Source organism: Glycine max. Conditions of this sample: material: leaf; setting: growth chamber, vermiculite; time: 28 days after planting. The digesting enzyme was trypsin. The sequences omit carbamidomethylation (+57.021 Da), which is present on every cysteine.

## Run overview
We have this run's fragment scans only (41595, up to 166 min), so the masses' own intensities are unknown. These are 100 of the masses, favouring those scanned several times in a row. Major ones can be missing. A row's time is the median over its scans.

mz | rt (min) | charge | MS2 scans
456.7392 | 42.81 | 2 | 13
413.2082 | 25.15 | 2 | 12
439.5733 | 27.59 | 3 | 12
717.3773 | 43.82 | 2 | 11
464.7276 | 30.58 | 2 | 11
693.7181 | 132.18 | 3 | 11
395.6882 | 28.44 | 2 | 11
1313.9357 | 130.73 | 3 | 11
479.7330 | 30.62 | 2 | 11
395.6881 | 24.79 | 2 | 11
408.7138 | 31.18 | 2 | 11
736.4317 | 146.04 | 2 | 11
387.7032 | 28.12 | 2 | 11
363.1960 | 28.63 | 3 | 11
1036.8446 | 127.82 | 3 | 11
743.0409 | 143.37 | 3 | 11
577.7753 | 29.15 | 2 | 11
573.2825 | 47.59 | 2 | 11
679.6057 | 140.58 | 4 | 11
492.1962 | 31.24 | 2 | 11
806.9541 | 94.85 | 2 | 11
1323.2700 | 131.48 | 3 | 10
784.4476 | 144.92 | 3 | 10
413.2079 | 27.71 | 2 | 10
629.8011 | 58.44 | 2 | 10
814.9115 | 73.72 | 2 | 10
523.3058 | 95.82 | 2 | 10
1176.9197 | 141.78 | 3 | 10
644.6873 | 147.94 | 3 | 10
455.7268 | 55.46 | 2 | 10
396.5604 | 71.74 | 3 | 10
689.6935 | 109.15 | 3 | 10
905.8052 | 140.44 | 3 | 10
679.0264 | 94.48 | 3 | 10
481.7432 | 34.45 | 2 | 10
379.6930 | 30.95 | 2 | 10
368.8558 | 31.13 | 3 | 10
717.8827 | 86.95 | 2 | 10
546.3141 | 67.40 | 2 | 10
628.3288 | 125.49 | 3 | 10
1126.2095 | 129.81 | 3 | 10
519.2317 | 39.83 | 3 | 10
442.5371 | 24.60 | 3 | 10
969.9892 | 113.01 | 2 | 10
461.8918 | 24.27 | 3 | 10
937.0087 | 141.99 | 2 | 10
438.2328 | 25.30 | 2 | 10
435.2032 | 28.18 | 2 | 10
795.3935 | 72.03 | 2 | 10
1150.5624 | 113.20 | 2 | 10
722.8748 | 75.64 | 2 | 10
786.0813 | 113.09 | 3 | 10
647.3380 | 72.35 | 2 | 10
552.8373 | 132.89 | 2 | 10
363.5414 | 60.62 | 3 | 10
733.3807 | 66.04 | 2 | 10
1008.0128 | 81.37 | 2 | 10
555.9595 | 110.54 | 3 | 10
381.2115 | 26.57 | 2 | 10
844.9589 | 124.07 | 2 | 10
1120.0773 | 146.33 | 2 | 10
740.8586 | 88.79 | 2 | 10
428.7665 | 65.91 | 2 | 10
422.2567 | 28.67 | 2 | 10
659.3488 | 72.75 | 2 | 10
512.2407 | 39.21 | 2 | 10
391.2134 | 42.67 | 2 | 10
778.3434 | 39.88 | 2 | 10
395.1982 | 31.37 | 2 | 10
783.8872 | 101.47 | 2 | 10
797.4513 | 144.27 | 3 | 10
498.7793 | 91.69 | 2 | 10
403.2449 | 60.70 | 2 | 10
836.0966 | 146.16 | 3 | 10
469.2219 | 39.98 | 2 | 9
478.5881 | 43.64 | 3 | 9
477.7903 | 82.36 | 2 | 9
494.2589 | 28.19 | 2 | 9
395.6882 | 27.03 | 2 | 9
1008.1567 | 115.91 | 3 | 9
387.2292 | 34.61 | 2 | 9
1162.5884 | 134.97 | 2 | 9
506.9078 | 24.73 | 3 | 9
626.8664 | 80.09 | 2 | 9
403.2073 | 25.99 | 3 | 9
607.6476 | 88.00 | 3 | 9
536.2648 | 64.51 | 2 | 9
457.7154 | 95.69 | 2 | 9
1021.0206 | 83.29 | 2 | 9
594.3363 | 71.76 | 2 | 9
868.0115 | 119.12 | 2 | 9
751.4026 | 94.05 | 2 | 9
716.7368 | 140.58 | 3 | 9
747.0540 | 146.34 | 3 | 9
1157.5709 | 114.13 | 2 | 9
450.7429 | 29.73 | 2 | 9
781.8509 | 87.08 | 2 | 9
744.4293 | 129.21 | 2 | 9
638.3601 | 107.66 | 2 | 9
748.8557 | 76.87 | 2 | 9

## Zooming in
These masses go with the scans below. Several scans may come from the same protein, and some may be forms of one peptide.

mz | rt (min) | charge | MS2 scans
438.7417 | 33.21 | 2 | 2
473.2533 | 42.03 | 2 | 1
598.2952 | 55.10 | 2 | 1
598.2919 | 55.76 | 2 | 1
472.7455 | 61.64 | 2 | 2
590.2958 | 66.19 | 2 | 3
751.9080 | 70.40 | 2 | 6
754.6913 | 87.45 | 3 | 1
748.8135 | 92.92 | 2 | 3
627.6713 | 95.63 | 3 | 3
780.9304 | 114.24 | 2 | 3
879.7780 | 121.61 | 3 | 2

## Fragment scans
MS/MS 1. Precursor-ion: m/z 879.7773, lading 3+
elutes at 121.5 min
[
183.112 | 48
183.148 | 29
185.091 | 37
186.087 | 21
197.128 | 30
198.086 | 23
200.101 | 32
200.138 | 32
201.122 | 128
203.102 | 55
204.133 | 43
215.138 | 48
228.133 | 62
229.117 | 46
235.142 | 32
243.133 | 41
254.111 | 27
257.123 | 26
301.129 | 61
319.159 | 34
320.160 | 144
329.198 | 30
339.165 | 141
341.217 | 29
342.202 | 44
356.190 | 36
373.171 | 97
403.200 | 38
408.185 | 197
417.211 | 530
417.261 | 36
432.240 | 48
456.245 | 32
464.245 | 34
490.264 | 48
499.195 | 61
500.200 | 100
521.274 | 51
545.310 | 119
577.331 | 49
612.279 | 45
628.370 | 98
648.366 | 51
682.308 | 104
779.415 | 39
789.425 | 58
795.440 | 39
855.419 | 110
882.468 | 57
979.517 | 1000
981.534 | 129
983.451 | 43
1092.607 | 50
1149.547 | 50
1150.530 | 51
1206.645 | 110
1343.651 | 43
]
Peak identities:
464.245  y4
577.331  y5
648.366  y6
795.440  y7
882.468  y8
979.517  y9
490.264  y9^2
1092.607  y10
1206.645  y11
203.102  b2
185.091  b2-H2O
341.217  int(LNL)
342.202  int(LDL)
403.200  int(PSFA)
456.245  int(LDLN)
Candidates, best first:
  TTCTPANTGSVLDLNLPSFALSTTR - 0.90

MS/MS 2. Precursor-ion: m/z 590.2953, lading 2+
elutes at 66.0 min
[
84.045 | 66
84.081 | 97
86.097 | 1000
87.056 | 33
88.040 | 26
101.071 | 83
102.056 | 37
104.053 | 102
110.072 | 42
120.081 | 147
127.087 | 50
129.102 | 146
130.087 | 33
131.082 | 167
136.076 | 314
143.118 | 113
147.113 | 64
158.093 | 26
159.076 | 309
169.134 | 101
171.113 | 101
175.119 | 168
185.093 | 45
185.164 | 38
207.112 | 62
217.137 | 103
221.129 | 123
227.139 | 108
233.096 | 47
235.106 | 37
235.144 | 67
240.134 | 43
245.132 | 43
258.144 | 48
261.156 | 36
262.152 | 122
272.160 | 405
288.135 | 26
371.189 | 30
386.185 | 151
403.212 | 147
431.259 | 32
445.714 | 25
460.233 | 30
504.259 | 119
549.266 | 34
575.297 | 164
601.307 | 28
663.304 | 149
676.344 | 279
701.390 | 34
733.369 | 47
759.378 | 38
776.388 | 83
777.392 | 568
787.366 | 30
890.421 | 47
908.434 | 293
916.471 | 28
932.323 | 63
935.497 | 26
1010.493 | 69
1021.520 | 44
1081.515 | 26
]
Peak identities:
175.119  y1
403.212  y3
504.259  y4
575.297  y5
908.434  y8
1021.520  y9
159.076  b2
272.160  b3
158.093  y1-NH3
386.185  y3-NH3
890.421  y8-H2O
445.714  y8-H2O^2
759.378  b8-H2O
131.082  a2
217.137  int(LM-CO)
233.096  int(MT)
245.132  int(LM)
86.097  immonium L/I
104.053  immonium M
Candidates, best first:
  SALMTTATPMR - 0.99

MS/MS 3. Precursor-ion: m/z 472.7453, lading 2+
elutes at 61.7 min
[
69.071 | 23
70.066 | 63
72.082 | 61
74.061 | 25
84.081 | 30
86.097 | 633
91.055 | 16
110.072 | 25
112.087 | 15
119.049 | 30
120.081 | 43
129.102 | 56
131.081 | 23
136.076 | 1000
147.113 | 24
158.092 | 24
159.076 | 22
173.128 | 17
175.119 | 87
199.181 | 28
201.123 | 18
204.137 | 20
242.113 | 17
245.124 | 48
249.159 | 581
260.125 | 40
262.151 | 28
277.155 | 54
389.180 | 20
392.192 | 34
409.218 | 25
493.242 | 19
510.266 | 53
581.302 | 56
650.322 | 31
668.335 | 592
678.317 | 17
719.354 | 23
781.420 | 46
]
Peak identities:
175.119  y1
262.151  y2
409.218  y3
510.266  y4
581.302  y5
668.335  y6
781.420  y7
277.155  b2
158.092  y1-NH3
245.124  y2-NH3
392.192  y3-NH3
493.242  y4-NH3
650.322  y6-H2O
249.159  a2
131.081  int(SA-CO)
159.076  int(SA)
173.128  int(IS-CO)
201.123  int(IS)
242.113  int(SAT-H2O)
260.125  int(SAT)
74.061  immonium T
86.097  immonium L/I
112.087  immonium R-NH3
120.081  immonium F
136.076  immonium Y
Candidates, best first:
  YISATFSR - 0.99

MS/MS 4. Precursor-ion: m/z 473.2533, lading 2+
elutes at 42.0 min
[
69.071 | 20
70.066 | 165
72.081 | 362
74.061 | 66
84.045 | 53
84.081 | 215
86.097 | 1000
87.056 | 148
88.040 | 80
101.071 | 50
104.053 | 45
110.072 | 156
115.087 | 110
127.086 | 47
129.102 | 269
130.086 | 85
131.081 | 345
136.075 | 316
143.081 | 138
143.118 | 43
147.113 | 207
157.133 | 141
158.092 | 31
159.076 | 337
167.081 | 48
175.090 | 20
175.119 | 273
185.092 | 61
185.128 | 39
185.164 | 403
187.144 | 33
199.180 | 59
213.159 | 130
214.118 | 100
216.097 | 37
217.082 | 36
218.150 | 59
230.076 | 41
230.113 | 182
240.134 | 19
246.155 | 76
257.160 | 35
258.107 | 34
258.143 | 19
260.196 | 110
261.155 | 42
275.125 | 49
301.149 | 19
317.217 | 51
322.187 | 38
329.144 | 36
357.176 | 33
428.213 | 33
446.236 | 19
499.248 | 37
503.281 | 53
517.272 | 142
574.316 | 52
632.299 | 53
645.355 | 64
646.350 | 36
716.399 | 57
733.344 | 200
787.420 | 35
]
Peak identities:
147.113  y1
218.150  y2
317.217  y3
503.281  y5
574.316  y6
645.355  y7
716.399  y8
787.420  y9
159.076  b2
230.113  b3
301.149  b4
129.102  y1-H2O
130.086  y1-NH3
131.081  a2
214.118  int(AAA)
258.107  int(AAD)
329.144  int(AAAD)
357.176  int(AADV)
72.081  immonium V
84.081  immonium K-NH3
88.040  immonium D
Candidates, best first:
  SAAAAAADVAK - 0.99

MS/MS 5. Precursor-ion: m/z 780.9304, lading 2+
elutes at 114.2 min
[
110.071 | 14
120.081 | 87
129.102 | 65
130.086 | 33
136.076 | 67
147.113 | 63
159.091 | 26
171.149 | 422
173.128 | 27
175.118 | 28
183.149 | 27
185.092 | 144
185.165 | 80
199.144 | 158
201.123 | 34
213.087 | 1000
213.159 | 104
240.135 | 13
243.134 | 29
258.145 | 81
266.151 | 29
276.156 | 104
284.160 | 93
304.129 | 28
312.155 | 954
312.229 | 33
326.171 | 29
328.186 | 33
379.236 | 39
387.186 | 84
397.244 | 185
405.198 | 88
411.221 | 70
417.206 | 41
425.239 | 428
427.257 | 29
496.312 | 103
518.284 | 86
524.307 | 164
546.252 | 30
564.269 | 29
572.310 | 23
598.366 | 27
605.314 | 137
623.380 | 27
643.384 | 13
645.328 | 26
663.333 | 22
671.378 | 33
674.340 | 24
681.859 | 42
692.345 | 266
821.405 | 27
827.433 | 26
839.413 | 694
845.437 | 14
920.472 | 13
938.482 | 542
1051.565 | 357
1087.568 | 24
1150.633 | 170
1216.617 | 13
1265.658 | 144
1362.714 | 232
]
Peak identities:
147.113  y1
276.156  y2
405.198  y3
518.284  y4
605.314  y5
692.345  y6
839.413  y7
938.482  y8
1051.565  y9
1150.633  y10
1265.658  y11
1362.714  y12
681.859  y12^2
199.144  b2
411.221  b4
623.380  b6
129.102  y1-H2O
130.086  y1-NH3
258.145  y2-H2O
387.186  y3-H2O
674.340  y6-H2O
821.405  y7-H2O
920.472  y8-H2O
171.149  a2
173.128  int(SL-CO)
185.092  int(PD-CO)
185.165  int(VL-CO)
201.123  int(SL)
213.087  int(PD)
213.159  int(VL)
243.134  int(LE)
312.155  int(VPD)
312.229  int(VLV)
328.186  int(DVL)
425.239  int(PDVL)
427.257  int(DVLV)
524.307  int(PDVLV)
671.378  int(PDVLVF)
120.081  immonium F
Candidates, best first:
  VVPDVLVFSSLEEK - 0.99

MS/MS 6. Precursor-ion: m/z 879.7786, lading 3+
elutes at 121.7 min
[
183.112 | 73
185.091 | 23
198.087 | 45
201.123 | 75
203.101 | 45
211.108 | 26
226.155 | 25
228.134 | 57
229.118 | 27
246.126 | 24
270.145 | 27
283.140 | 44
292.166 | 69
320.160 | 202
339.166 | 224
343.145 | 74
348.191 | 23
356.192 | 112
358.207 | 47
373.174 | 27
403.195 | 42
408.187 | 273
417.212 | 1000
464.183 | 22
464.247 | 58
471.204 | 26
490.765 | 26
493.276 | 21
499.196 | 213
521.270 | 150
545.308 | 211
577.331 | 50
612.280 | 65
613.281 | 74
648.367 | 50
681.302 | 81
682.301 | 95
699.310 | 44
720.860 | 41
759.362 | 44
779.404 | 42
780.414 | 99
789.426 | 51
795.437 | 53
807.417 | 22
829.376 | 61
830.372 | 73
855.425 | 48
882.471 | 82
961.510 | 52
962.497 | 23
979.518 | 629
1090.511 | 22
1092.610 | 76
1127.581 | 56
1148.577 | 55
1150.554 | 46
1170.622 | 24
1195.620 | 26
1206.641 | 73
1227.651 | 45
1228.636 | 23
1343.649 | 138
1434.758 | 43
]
Same precursor as scan 1 and at about the same time. Shared peaks include scan 1's y4, y5, y6, y7, y8, y9, y10 and y11.
Peak identities:
464.247  y4
577.331  y5
648.367  y6
795.437  y7
882.471  y8
979.518  y9
1092.610  y10
1206.641  y11
1434.758  y13
203.101  b2
464.183  b4
961.510  y9-H2O
962.497  y9-NH3
185.091  b2-H2O
270.145  int(TPA)
283.140  int(PAN)
403.195  int(PSFA)
Candidates, best first:
  TTCTPANTGSVLDLNLPSFALSTTR - 0.90

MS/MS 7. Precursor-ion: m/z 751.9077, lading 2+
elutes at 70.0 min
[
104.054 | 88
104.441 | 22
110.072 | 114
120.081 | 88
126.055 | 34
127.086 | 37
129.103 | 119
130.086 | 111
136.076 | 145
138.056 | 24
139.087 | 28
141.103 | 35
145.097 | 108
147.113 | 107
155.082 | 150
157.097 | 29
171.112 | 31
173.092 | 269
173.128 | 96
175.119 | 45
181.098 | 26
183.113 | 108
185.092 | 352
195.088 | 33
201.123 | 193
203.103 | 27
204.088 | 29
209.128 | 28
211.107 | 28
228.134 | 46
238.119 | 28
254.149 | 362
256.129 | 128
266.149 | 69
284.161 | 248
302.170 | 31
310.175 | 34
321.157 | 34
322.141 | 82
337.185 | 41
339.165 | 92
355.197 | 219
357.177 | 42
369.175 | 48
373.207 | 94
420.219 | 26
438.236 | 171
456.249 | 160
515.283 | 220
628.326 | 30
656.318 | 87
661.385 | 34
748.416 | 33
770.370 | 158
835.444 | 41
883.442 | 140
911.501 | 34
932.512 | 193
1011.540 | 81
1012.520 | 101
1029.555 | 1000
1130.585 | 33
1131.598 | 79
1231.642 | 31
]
Peak identities:
147.113  y1
661.385  y6
748.416  y7
835.444  y8
932.512  y9
1029.555  y10
515.283  y10^2
1130.585  y11
1231.642  y12
173.092  b2
373.207  b4
129.103  y1-H2O
130.086  y1-NH3
1011.540  y10-H2O
1012.520  y10-NH3
155.082  b2-H2O
254.149  b3-H2O
355.197  b4-H2O
456.249  b5-H2O
145.097  a2
157.097  int(PS-CO)
173.128  int(TV-CO)
183.113  int(TV-H2O)
185.092  int(PS)
201.123  int(TV)
203.103  int(TT)
228.134  int(LN)
284.161  int(TVT-H2O)
302.170  int(TVT)
369.175  int(PPSS)
Candidates, best first:
  ATVTTPPSSSSLNIK - 0.99

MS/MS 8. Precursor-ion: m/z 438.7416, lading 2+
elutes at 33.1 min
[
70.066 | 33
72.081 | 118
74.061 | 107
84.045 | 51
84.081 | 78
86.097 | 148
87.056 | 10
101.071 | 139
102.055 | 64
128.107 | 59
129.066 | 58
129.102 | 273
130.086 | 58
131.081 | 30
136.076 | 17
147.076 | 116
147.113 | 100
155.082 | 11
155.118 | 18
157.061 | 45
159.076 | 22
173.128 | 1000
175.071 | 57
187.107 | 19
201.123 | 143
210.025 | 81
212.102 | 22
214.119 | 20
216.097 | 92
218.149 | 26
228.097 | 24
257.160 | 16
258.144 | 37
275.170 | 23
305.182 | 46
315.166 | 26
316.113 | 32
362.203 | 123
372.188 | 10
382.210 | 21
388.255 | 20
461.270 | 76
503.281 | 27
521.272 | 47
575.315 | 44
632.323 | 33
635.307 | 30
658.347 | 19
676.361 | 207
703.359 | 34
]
Peak identities:
147.113  y1
218.149  y2
305.182  y3
362.203  y4
461.270  y5
575.315  y6
676.361  y7
201.123  b2
129.102  y1-H2O
130.086  y1-NH3
658.347  y7-H2O
74.061  a1
173.128  a2
131.081  int(SA-CO)
159.076  int(SA)
214.119  int(NV)
216.097  int(TN)
315.166  int(VTN)
372.188  int(TNVG)
72.081  immonium V
84.081  immonium K-NH3
87.056  immonium N
Candidates, best first:
  TVTNVGSAK - 0.99
Likely interfering peptide: SSAEDLQK (2+), giving b2 175.071, y2 275.170, y3 388.255, y4 503.281, y5 632.323, y6 703.359

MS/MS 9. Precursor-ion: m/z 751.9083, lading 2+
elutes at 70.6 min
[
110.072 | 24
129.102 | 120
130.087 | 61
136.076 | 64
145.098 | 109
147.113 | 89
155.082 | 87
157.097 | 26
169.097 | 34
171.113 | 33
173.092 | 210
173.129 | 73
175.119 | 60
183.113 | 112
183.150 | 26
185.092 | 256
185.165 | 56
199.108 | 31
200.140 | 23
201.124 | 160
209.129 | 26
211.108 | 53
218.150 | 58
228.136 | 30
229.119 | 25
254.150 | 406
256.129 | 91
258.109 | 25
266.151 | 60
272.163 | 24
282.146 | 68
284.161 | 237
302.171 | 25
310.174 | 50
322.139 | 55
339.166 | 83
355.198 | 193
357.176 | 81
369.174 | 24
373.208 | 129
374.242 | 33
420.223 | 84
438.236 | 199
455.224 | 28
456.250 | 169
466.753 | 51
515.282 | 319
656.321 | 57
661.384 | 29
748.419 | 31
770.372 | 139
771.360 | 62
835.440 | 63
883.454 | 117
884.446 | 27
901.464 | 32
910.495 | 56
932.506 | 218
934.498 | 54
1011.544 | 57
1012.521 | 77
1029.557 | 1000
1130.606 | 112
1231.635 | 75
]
Same precursor as scan 7. Shared peaks include that scan's b4, y1, y6, y7, y9, y10, y10^2 and y11.
Peak identities:
147.113  y1
374.242  y3
661.384  y6
748.419  y7
932.506  y9
466.753  y9^2
1029.557  y10
515.282  y10^2
1130.606  y11
173.092  b2
272.163  b3
373.208  b4
129.102  y1-H2O
130.087  y1-NH3
1011.544  y10-H2O
1012.521  y10-NH3
155.082  b2-H2O
254.150  b3-H2O
355.198  b4-H2O
456.250  b5-H2O
145.098  a2
157.097  int(PS-CO)
171.113  int(TP-CO)
173.129  int(TV-CO)
183.113  int(TV-H2O)
185.092  int(PS)
199.108  int(TP)
200.140  int(LN-CO)
201.124  int(TV)
228.136  int(LN)
282.146  int(PPS)
284.161  int(TVT-H2O)
302.171  int(TVT)
369.174  int(PPSS)
Candidates, best first:
  ATVTTPPSSSSLNIK - 0.99

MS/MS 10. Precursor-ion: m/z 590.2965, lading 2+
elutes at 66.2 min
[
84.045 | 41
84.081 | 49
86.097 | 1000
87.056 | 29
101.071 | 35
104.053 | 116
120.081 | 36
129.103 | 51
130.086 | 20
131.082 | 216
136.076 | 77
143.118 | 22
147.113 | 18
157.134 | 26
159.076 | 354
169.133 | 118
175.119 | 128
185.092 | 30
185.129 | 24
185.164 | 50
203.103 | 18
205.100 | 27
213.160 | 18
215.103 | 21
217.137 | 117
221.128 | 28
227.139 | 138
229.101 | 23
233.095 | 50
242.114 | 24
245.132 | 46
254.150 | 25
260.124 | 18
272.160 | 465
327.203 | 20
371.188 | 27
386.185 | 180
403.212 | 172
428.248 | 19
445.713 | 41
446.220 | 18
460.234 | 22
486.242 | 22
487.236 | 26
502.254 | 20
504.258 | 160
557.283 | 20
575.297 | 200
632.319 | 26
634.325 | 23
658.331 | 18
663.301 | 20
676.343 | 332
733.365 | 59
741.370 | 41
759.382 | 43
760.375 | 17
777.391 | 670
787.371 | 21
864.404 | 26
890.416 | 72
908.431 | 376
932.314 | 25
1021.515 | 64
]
Same precursor as scan 2 and at about the same time. Shared peaks include scan 2's b2, b3, y1, y3, y5, y8 and y9.
Peak identities:
175.119  y1
403.212  y3
575.297  y5
908.431  y8
1021.515  y9
159.076  b2
272.160  b3
386.185  y3-NH3
487.236  y4-NH3
557.283  y5-H2O
890.416  y8-H2O
445.713  y8-H2O^2
502.254  y9-H2O^2
254.150  b3-H2O
486.242  b5-H2O
131.082  a2
157.134  int(AL-CO)
185.092  int(TT-H2O)
185.129  int(AL)
203.103  int(TT)
205.100  int(MT-CO)
217.137  int(LM-CO)
229.101  int(PM)
233.095  int(MT)
245.132  int(LM)
86.097  immonium L/I
104.053  immonium M
Candidates, best first:
  SALMTTATPMR - 0.99

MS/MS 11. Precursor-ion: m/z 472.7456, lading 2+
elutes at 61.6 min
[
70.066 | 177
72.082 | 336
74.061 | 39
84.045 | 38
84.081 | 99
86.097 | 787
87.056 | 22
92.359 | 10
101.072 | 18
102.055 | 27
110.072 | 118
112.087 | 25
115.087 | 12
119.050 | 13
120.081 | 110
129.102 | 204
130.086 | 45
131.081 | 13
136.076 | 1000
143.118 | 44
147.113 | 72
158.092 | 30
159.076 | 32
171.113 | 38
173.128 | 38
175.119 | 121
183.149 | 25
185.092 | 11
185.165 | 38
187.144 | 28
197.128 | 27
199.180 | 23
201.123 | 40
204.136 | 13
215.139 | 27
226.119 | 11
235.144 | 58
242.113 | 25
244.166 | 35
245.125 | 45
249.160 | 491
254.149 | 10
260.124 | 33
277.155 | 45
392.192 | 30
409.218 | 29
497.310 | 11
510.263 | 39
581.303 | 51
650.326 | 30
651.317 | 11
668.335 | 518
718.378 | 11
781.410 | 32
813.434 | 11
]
Same precursor as scan 3 and at about the same time. The peaks in common include that scan's b2, y1, y3, y4, y5 and y6.
Peak identities:
175.119  y1
409.218  y3
510.263  y4
581.303  y5
668.335  y6
277.155  b2
158.092  y1-NH3
245.125  y2-NH3
392.192  y3-NH3
650.326  y6-H2O
249.160  a2
131.081  int(SA-CO)
159.076  int(SA)
173.128  int(IS-CO)
201.123  int(IS)
242.113  int(SAT-H2O)
260.124  int(SAT)
74.061  immonium T
86.097  immonium L/I
112.087  immonium R-NH3
120.081  immonium F
136.076  immonium Y
Candidates, best first:
  YISATFSR - 0.99

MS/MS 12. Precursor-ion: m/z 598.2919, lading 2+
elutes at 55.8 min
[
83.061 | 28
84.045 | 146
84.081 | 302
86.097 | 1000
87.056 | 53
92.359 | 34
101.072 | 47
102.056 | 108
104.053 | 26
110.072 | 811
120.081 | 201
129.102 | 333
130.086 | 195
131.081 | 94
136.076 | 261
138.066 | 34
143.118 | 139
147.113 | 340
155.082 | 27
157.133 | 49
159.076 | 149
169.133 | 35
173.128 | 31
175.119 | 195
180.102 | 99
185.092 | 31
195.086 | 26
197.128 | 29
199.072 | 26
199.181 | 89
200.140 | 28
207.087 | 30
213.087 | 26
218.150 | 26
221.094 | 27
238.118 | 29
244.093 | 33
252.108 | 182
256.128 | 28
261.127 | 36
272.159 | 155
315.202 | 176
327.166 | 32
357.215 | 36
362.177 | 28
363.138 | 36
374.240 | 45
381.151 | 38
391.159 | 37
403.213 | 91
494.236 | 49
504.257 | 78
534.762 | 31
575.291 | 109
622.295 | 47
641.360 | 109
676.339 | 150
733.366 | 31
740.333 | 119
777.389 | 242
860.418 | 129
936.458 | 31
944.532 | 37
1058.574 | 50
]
Compared with scan 10, the neutral mass is about 15.99 Da heavier. Shared peaks include that scan's b2, b3, y1, y3 and y5.
Peak identities:
175.119  y1
403.213  y3
504.257  y4
575.291  y5
676.339  y6
777.389  y7
159.076  b2
272.159  b3
131.081  a2
86.097  immonium L/I
104.053  immonium M
Candidates, best first:
  SALM[+15.9949]TTATPMR - 0.99
Likely interfering peptide: HNEIQTVNIK (2+), giving y1 147.113, b2 252.108, y3 374.240, b3 381.151, b4 494.236, b5 622.295, y8 944.532, y9 1058.574

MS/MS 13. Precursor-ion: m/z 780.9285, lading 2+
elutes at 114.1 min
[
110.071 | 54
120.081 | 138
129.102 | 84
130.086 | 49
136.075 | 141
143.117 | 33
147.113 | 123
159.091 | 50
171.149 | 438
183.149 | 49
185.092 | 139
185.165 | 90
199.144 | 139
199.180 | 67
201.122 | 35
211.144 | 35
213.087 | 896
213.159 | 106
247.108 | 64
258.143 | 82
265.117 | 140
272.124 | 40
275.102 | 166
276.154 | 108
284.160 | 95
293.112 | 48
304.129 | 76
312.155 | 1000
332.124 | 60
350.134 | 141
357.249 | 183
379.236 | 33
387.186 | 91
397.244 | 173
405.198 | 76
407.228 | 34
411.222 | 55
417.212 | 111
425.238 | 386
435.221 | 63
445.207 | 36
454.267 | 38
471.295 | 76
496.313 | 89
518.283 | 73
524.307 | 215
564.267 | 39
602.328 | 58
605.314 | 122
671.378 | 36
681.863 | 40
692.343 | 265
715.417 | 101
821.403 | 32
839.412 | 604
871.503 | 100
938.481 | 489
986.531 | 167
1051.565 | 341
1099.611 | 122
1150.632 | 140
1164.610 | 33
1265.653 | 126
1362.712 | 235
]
Same precursor as scan 5 and at about the same time. Recurring here: scan 5's y6, y7, y8, y9, y10, y11, y12 and y12^2.
Peak identities:
147.113  y1
276.154  y2
405.198  y3
518.283  y4
605.314  y5
692.343  y6
839.412  y7
938.481  y8
1051.565  y9
1150.632  y10
1265.653  y11
1362.712  y12
681.863  y12^2
199.144  b2
411.222  b4
129.102  y1-H2O
130.086  y1-NH3
258.143  y2-H2O
387.186  y3-H2O
821.403  y7-H2O
171.149  a2
312.155  int(VPD)
425.238  int(PDVL)
435.221  int(FSSL)
524.307  int(PDVLV)
671.378  int(PDVLVF)
120.081  immonium F
Candidates, best first:
  VVPDVLVFSSLEEK - 0.99
Likely interfering peptide: EYGLIDGVIMNPLK (2+), giving b2 293.112, b3 350.134, y3 357.249, y4 471.295, y5 602.328, y6 715.417, y8 871.503, y9 986.531, y10 1099.611

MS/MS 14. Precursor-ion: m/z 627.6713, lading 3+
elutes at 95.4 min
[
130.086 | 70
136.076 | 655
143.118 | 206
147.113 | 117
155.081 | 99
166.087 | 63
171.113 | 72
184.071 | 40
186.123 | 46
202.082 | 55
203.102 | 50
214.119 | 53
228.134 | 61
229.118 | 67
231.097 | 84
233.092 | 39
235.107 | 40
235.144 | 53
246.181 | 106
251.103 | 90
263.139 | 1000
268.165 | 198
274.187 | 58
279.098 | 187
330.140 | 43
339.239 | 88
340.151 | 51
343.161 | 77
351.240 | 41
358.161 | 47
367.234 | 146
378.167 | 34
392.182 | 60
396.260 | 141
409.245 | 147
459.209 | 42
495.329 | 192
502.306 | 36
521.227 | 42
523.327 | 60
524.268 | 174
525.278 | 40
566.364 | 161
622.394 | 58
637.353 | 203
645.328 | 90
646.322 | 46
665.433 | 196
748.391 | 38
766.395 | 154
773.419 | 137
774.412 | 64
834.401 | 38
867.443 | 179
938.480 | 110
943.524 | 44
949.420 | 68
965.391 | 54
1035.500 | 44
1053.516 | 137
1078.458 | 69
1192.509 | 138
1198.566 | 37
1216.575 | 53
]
Peak identities:
147.113  y1
246.181  y2
409.245  y3
524.268  y4
637.353  y5
766.395  y6
867.443  y7
938.480  y8
1053.516  y9
1216.575  y10
171.113  b2
396.260  b4
566.364  b6
665.433  b7
943.524  b9
130.086  y1-NH3
748.391  y6-H2O
1035.500  y9-H2O
1198.566  y10-H2O
143.118  a2
155.081  int(PG)
203.102  int(TE-CO)
229.118  int(ID)
231.097  int(TE)
235.144  int(VY-CO)
251.103  int(YD-CO)
263.139  int(VY)
268.165  int(PGL)
279.098  int(YD)
340.151  int(EID-H2O)
358.161  int(EID)
367.234  int(PGLV)
378.167  int(VYD)
392.182  int(IDY)
459.209  int(TEID)
521.227  int(EIDY)
136.076  immonium Y
Candidates, best first:
  AVKPGLVYDATEIDYVK - 0.99

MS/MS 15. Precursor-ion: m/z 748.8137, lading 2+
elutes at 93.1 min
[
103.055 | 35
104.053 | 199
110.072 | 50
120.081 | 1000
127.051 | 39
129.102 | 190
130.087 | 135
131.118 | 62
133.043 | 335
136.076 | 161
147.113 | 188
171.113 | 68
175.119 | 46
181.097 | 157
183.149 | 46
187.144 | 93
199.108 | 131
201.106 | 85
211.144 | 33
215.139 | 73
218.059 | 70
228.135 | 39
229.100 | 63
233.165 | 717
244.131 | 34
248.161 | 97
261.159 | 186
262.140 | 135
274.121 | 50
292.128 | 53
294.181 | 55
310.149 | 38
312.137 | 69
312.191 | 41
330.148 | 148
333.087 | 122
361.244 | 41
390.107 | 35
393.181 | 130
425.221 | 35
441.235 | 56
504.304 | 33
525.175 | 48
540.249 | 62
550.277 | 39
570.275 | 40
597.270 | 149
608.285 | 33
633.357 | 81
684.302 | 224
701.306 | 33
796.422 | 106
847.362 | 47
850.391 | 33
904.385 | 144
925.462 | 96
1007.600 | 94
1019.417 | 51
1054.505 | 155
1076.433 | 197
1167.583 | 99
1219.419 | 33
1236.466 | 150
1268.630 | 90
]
Peak identities:
147.113  y1
262.140  y2
393.181  y3
540.249  y4
597.270  y5
684.302  y6
847.362  y7
904.385  y8
1019.417  y9
1076.433  y10
1236.466  y11
261.159  b2
129.102  y1-H2O
130.087  y1-NH3
244.131  y2-H2O
233.165  a2
218.059  int(CG)
274.121  int(LC)
292.128  int(SGF)
333.087  int(CGD)
390.107  int(CGDG)
104.053  immonium M
120.081  immonium F
133.043  immonium C(cam)
136.076  immonium Y
Candidates, best first:
  FLCGDGYSGFMDK - 0.99
Likely interfering peptide: MPTLEEYGTNLTK (2+), giving b2 229.100, y2 248.161, b3 330.148, y3 361.244, y6 633.357, y7 796.422, y8 925.462, y9 1054.505, y10 1167.583, y11 1268.630

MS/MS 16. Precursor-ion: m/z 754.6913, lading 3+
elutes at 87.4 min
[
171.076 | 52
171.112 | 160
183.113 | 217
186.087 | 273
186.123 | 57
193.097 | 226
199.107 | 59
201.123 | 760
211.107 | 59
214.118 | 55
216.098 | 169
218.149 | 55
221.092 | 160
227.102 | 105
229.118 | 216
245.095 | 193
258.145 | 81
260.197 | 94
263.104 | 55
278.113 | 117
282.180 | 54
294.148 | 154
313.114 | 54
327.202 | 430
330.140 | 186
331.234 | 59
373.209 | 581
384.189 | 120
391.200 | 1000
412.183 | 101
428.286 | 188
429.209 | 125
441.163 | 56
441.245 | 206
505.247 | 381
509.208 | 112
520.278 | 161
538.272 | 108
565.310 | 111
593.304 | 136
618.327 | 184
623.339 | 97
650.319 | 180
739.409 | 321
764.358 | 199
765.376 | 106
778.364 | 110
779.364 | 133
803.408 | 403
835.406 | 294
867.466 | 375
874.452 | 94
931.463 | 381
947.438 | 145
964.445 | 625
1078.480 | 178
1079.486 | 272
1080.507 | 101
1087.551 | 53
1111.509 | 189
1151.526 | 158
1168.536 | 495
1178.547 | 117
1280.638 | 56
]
Peak identities:
294.148  y2
391.200  y3
505.247  y4
618.327  y5
803.408  y7
874.452  y8
931.463  y9
229.118  b2
593.304  b5
650.319  b6
835.406  b8
964.445  b9
1111.509  b10
1168.536  b11
327.202  y3-CH4SO
441.245  y4-CH4SO
739.409  y7-CH4SO
429.209  y8-NH3^2
867.466  y9-CH4SO
1087.551  y11-CH4SO
211.107  b2-H2O
201.123  a2
565.310  a5
186.087  int(NA)
193.097  int(GY-CO)
221.092  int(GY)
245.095  int(PM[+15.9949])
278.113  int(GYG)
Candidates, best first:
  DILNHGNAEFGYGAGQINPM[+15.9949]K - 0.99
Likely interfering peptide: SGANVNWEEFPEK (2+), giving b3 216.098, b4 330.140, y3 373.209, y4 520.278, y6 778.364, y8 1078.480

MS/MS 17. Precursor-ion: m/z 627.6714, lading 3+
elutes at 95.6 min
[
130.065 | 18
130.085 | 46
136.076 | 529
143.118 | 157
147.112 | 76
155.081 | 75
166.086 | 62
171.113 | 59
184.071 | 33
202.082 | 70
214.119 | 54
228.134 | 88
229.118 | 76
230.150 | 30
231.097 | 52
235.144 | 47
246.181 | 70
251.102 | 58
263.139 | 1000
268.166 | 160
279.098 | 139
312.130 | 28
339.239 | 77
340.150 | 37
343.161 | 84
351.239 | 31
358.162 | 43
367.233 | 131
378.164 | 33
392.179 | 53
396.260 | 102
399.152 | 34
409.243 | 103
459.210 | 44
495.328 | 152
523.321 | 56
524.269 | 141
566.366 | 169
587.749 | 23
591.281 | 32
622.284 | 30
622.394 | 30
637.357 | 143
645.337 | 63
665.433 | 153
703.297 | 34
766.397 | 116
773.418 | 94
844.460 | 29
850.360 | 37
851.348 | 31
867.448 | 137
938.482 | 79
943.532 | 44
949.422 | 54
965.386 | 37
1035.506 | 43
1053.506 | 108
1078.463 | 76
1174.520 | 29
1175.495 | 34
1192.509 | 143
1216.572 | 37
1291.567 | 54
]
The same precursor as scan 14 and at about the same time. The peaks in common include scan 14's y3, y4, y5, y6, y7, y8, y9 and y10.
Peak identities:
147.112  y1
246.181  y2
409.243  y3
524.269  y4
637.357  y5
766.397  y6
867.448  y7
938.482  y8
1053.506  y9
1216.572  y10
171.113  b2
396.260  b4
566.366  b6
665.433  b7
943.532  b9
130.085  y1-NH3
1035.506  y9-H2O
143.118  a2
268.166  int(PGL)
340.150  int(EID-H2O)
358.162  int(EID)
367.233  int(PGLV)
378.164  int(VYD)
392.179  int(IDY)
459.210  int(TEID)
136.076  immonium Y
Candidates, best first:
  AVKPGLVYDATEIDYVK - 0.99

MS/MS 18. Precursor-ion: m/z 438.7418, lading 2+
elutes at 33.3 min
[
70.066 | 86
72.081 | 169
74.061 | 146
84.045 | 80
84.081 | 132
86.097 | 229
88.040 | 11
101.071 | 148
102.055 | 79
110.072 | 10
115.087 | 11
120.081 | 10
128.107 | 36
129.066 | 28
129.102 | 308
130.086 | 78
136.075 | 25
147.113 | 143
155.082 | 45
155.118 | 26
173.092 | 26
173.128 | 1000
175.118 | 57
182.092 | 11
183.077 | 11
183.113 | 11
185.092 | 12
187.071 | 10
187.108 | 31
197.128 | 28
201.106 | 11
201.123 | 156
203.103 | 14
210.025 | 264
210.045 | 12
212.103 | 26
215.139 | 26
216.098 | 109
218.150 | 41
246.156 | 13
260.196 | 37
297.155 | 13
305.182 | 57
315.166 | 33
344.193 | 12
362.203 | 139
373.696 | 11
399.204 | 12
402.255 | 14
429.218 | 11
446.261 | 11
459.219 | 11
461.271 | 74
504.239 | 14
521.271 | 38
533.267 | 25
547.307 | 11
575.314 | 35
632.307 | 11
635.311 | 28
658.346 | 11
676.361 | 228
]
The same precursor as scan 8 and at about the same time. The peaks in common include scan 8's b2, y1, y2, y3, y4, y5, y6 and y7.
Peak identities:
147.113  y1
218.150  y2
305.182  y3
362.203  y4
461.271  y5
575.314  y6
676.361  y7
201.123  b2
129.102  y1-H2O
130.086  y1-NH3
344.193  y4-H2O
173.092  y4-NH3^2
658.346  y7-H2O
183.113  b2-H2O
74.061  a1
173.128  a2
216.098  int(TN)
297.155  int(VTN-H2O)
315.166  int(VTN)
72.081  immonium V
84.081  immonium K-NH3
Candidates, best first:
  TVTNVGSAK - 0.99

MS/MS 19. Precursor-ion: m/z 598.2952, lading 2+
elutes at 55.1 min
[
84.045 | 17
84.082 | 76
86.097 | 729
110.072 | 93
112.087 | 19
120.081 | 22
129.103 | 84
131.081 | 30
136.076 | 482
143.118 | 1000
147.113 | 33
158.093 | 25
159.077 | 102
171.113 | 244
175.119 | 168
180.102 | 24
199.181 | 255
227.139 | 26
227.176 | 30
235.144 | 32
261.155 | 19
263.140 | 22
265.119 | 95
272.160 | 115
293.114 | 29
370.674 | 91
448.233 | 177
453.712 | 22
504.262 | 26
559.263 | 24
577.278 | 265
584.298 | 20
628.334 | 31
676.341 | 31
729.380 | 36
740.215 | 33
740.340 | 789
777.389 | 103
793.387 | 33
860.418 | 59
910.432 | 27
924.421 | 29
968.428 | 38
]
Same precursor as scan 12. Shared peaks include scan 12's b2, b3, y1, y4, y6 and y7.
Peak identities:
175.119  y1
504.262  y4
676.341  y6
777.389  y7
924.421  y8
159.077  b2
272.160  b3
793.387  b8
158.093  y1-NH3
453.712  y8-H2O^2
628.334  b7-CH4SO
729.380  b8-CH4SO
131.081  a2
86.097  immonium L/I
112.087  immonium R-NH3
Candidates, best first:
  SALM[+15.9949]TTATPMR - 0.99

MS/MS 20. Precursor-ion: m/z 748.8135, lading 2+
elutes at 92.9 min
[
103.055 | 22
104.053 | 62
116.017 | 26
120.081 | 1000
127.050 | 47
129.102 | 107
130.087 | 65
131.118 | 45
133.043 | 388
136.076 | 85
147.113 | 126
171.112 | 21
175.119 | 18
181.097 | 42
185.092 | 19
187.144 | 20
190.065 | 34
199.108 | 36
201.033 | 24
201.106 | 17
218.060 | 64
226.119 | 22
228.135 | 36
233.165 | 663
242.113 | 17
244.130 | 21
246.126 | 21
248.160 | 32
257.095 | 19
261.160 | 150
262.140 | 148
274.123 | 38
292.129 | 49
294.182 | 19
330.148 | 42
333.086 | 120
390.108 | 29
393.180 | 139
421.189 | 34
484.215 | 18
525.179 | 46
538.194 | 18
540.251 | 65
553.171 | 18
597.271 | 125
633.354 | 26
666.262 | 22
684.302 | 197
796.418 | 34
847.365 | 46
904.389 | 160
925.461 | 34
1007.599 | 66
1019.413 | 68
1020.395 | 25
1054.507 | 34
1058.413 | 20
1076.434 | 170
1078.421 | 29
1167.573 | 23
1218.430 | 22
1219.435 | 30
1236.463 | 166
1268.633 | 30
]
Same precursor as scan 15 and at about the same time. Recurring here: scan 15's y4, y5, y6, y7, y8, y9, y10 and y11.
Peak identities:
147.113  y1
262.140  y2
393.180  y3
540.251  y4
597.271  y5
684.302  y6
847.365  y7
904.389  y8
1019.413  y9
1076.434  y10
1236.463  y11
261.160  b2
421.189  b3
129.102  y1-H2O
130.087  y1-NH3
244.130  y2-H2O
1219.435  y11-NH3
233.165  a2
190.065  int(CG-CO)
218.060  int(CG)
246.126  int(LC-CO)
274.123  int(LC)
292.129  int(SGF)
333.086  int(CGD)
390.108  int(CGDG)
104.053  immonium M
120.081  immonium F
133.043  immonium C(cam)
136.076  immonium Y
Candidates, best first:
  FLCGDGYSGFMDK - 0.99
Likely interfering peptide: MPTLEEYGTNLTK (2+), giving y2 248.160, b3 330.148, y6 633.354, y7 796.418, y8 925.461, y9 1054.507, y11 1268.633

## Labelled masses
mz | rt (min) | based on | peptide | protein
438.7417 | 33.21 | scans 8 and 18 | TVTNVGSAK | Cucumisin (K7M592)
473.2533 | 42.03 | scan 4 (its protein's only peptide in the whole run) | SAAAAAADVAK | Peroxisomal membrane protein PEX14 (K7KMQ4) (rests on one peptide)
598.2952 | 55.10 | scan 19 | SALM[+15.9949]TTATPMR | Cucumisin (K7M592)
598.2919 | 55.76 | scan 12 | SALM[+15.9949]TTATPMR | Cucumisin (K7M592)
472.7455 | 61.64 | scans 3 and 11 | YISATFSR | Cucumisin (K7M592)
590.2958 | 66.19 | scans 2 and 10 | SALMTTATPMR | Cucumisin (K7M592)
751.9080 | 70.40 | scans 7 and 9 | ATVTTPPSSSSLNIK | Cucumisin (K7M592)
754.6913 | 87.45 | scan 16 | DILNHGNAEFGYGAGQINPM[+15.9949]K | Cucumisin (K7M592)
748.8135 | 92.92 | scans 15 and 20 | FLCGDGYSGFMDK | Cucumisin (K7M592)
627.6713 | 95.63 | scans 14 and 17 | AVKPGLVYDATEIDYVK | Cucumisin (K7M592)
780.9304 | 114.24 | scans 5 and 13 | VVPDVLVFSSLEEK | Cucumisin (K7M592)
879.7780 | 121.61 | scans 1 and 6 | TTCTPANTGSVLDLNLPSFALSTTR | Cucumisin (K7M592)

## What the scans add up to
- Scans 1, 2, 3, 5, 6, 7, 8, 9, 10, 11, 12, 13, 14, 15, 16, 17, 18, 19 and 20: 9 peptides of Cucumisin (LOC100793805, K7M592). These scans cover residues 553-614, 621-645, 648-664 and 669-697 of its 737 residues.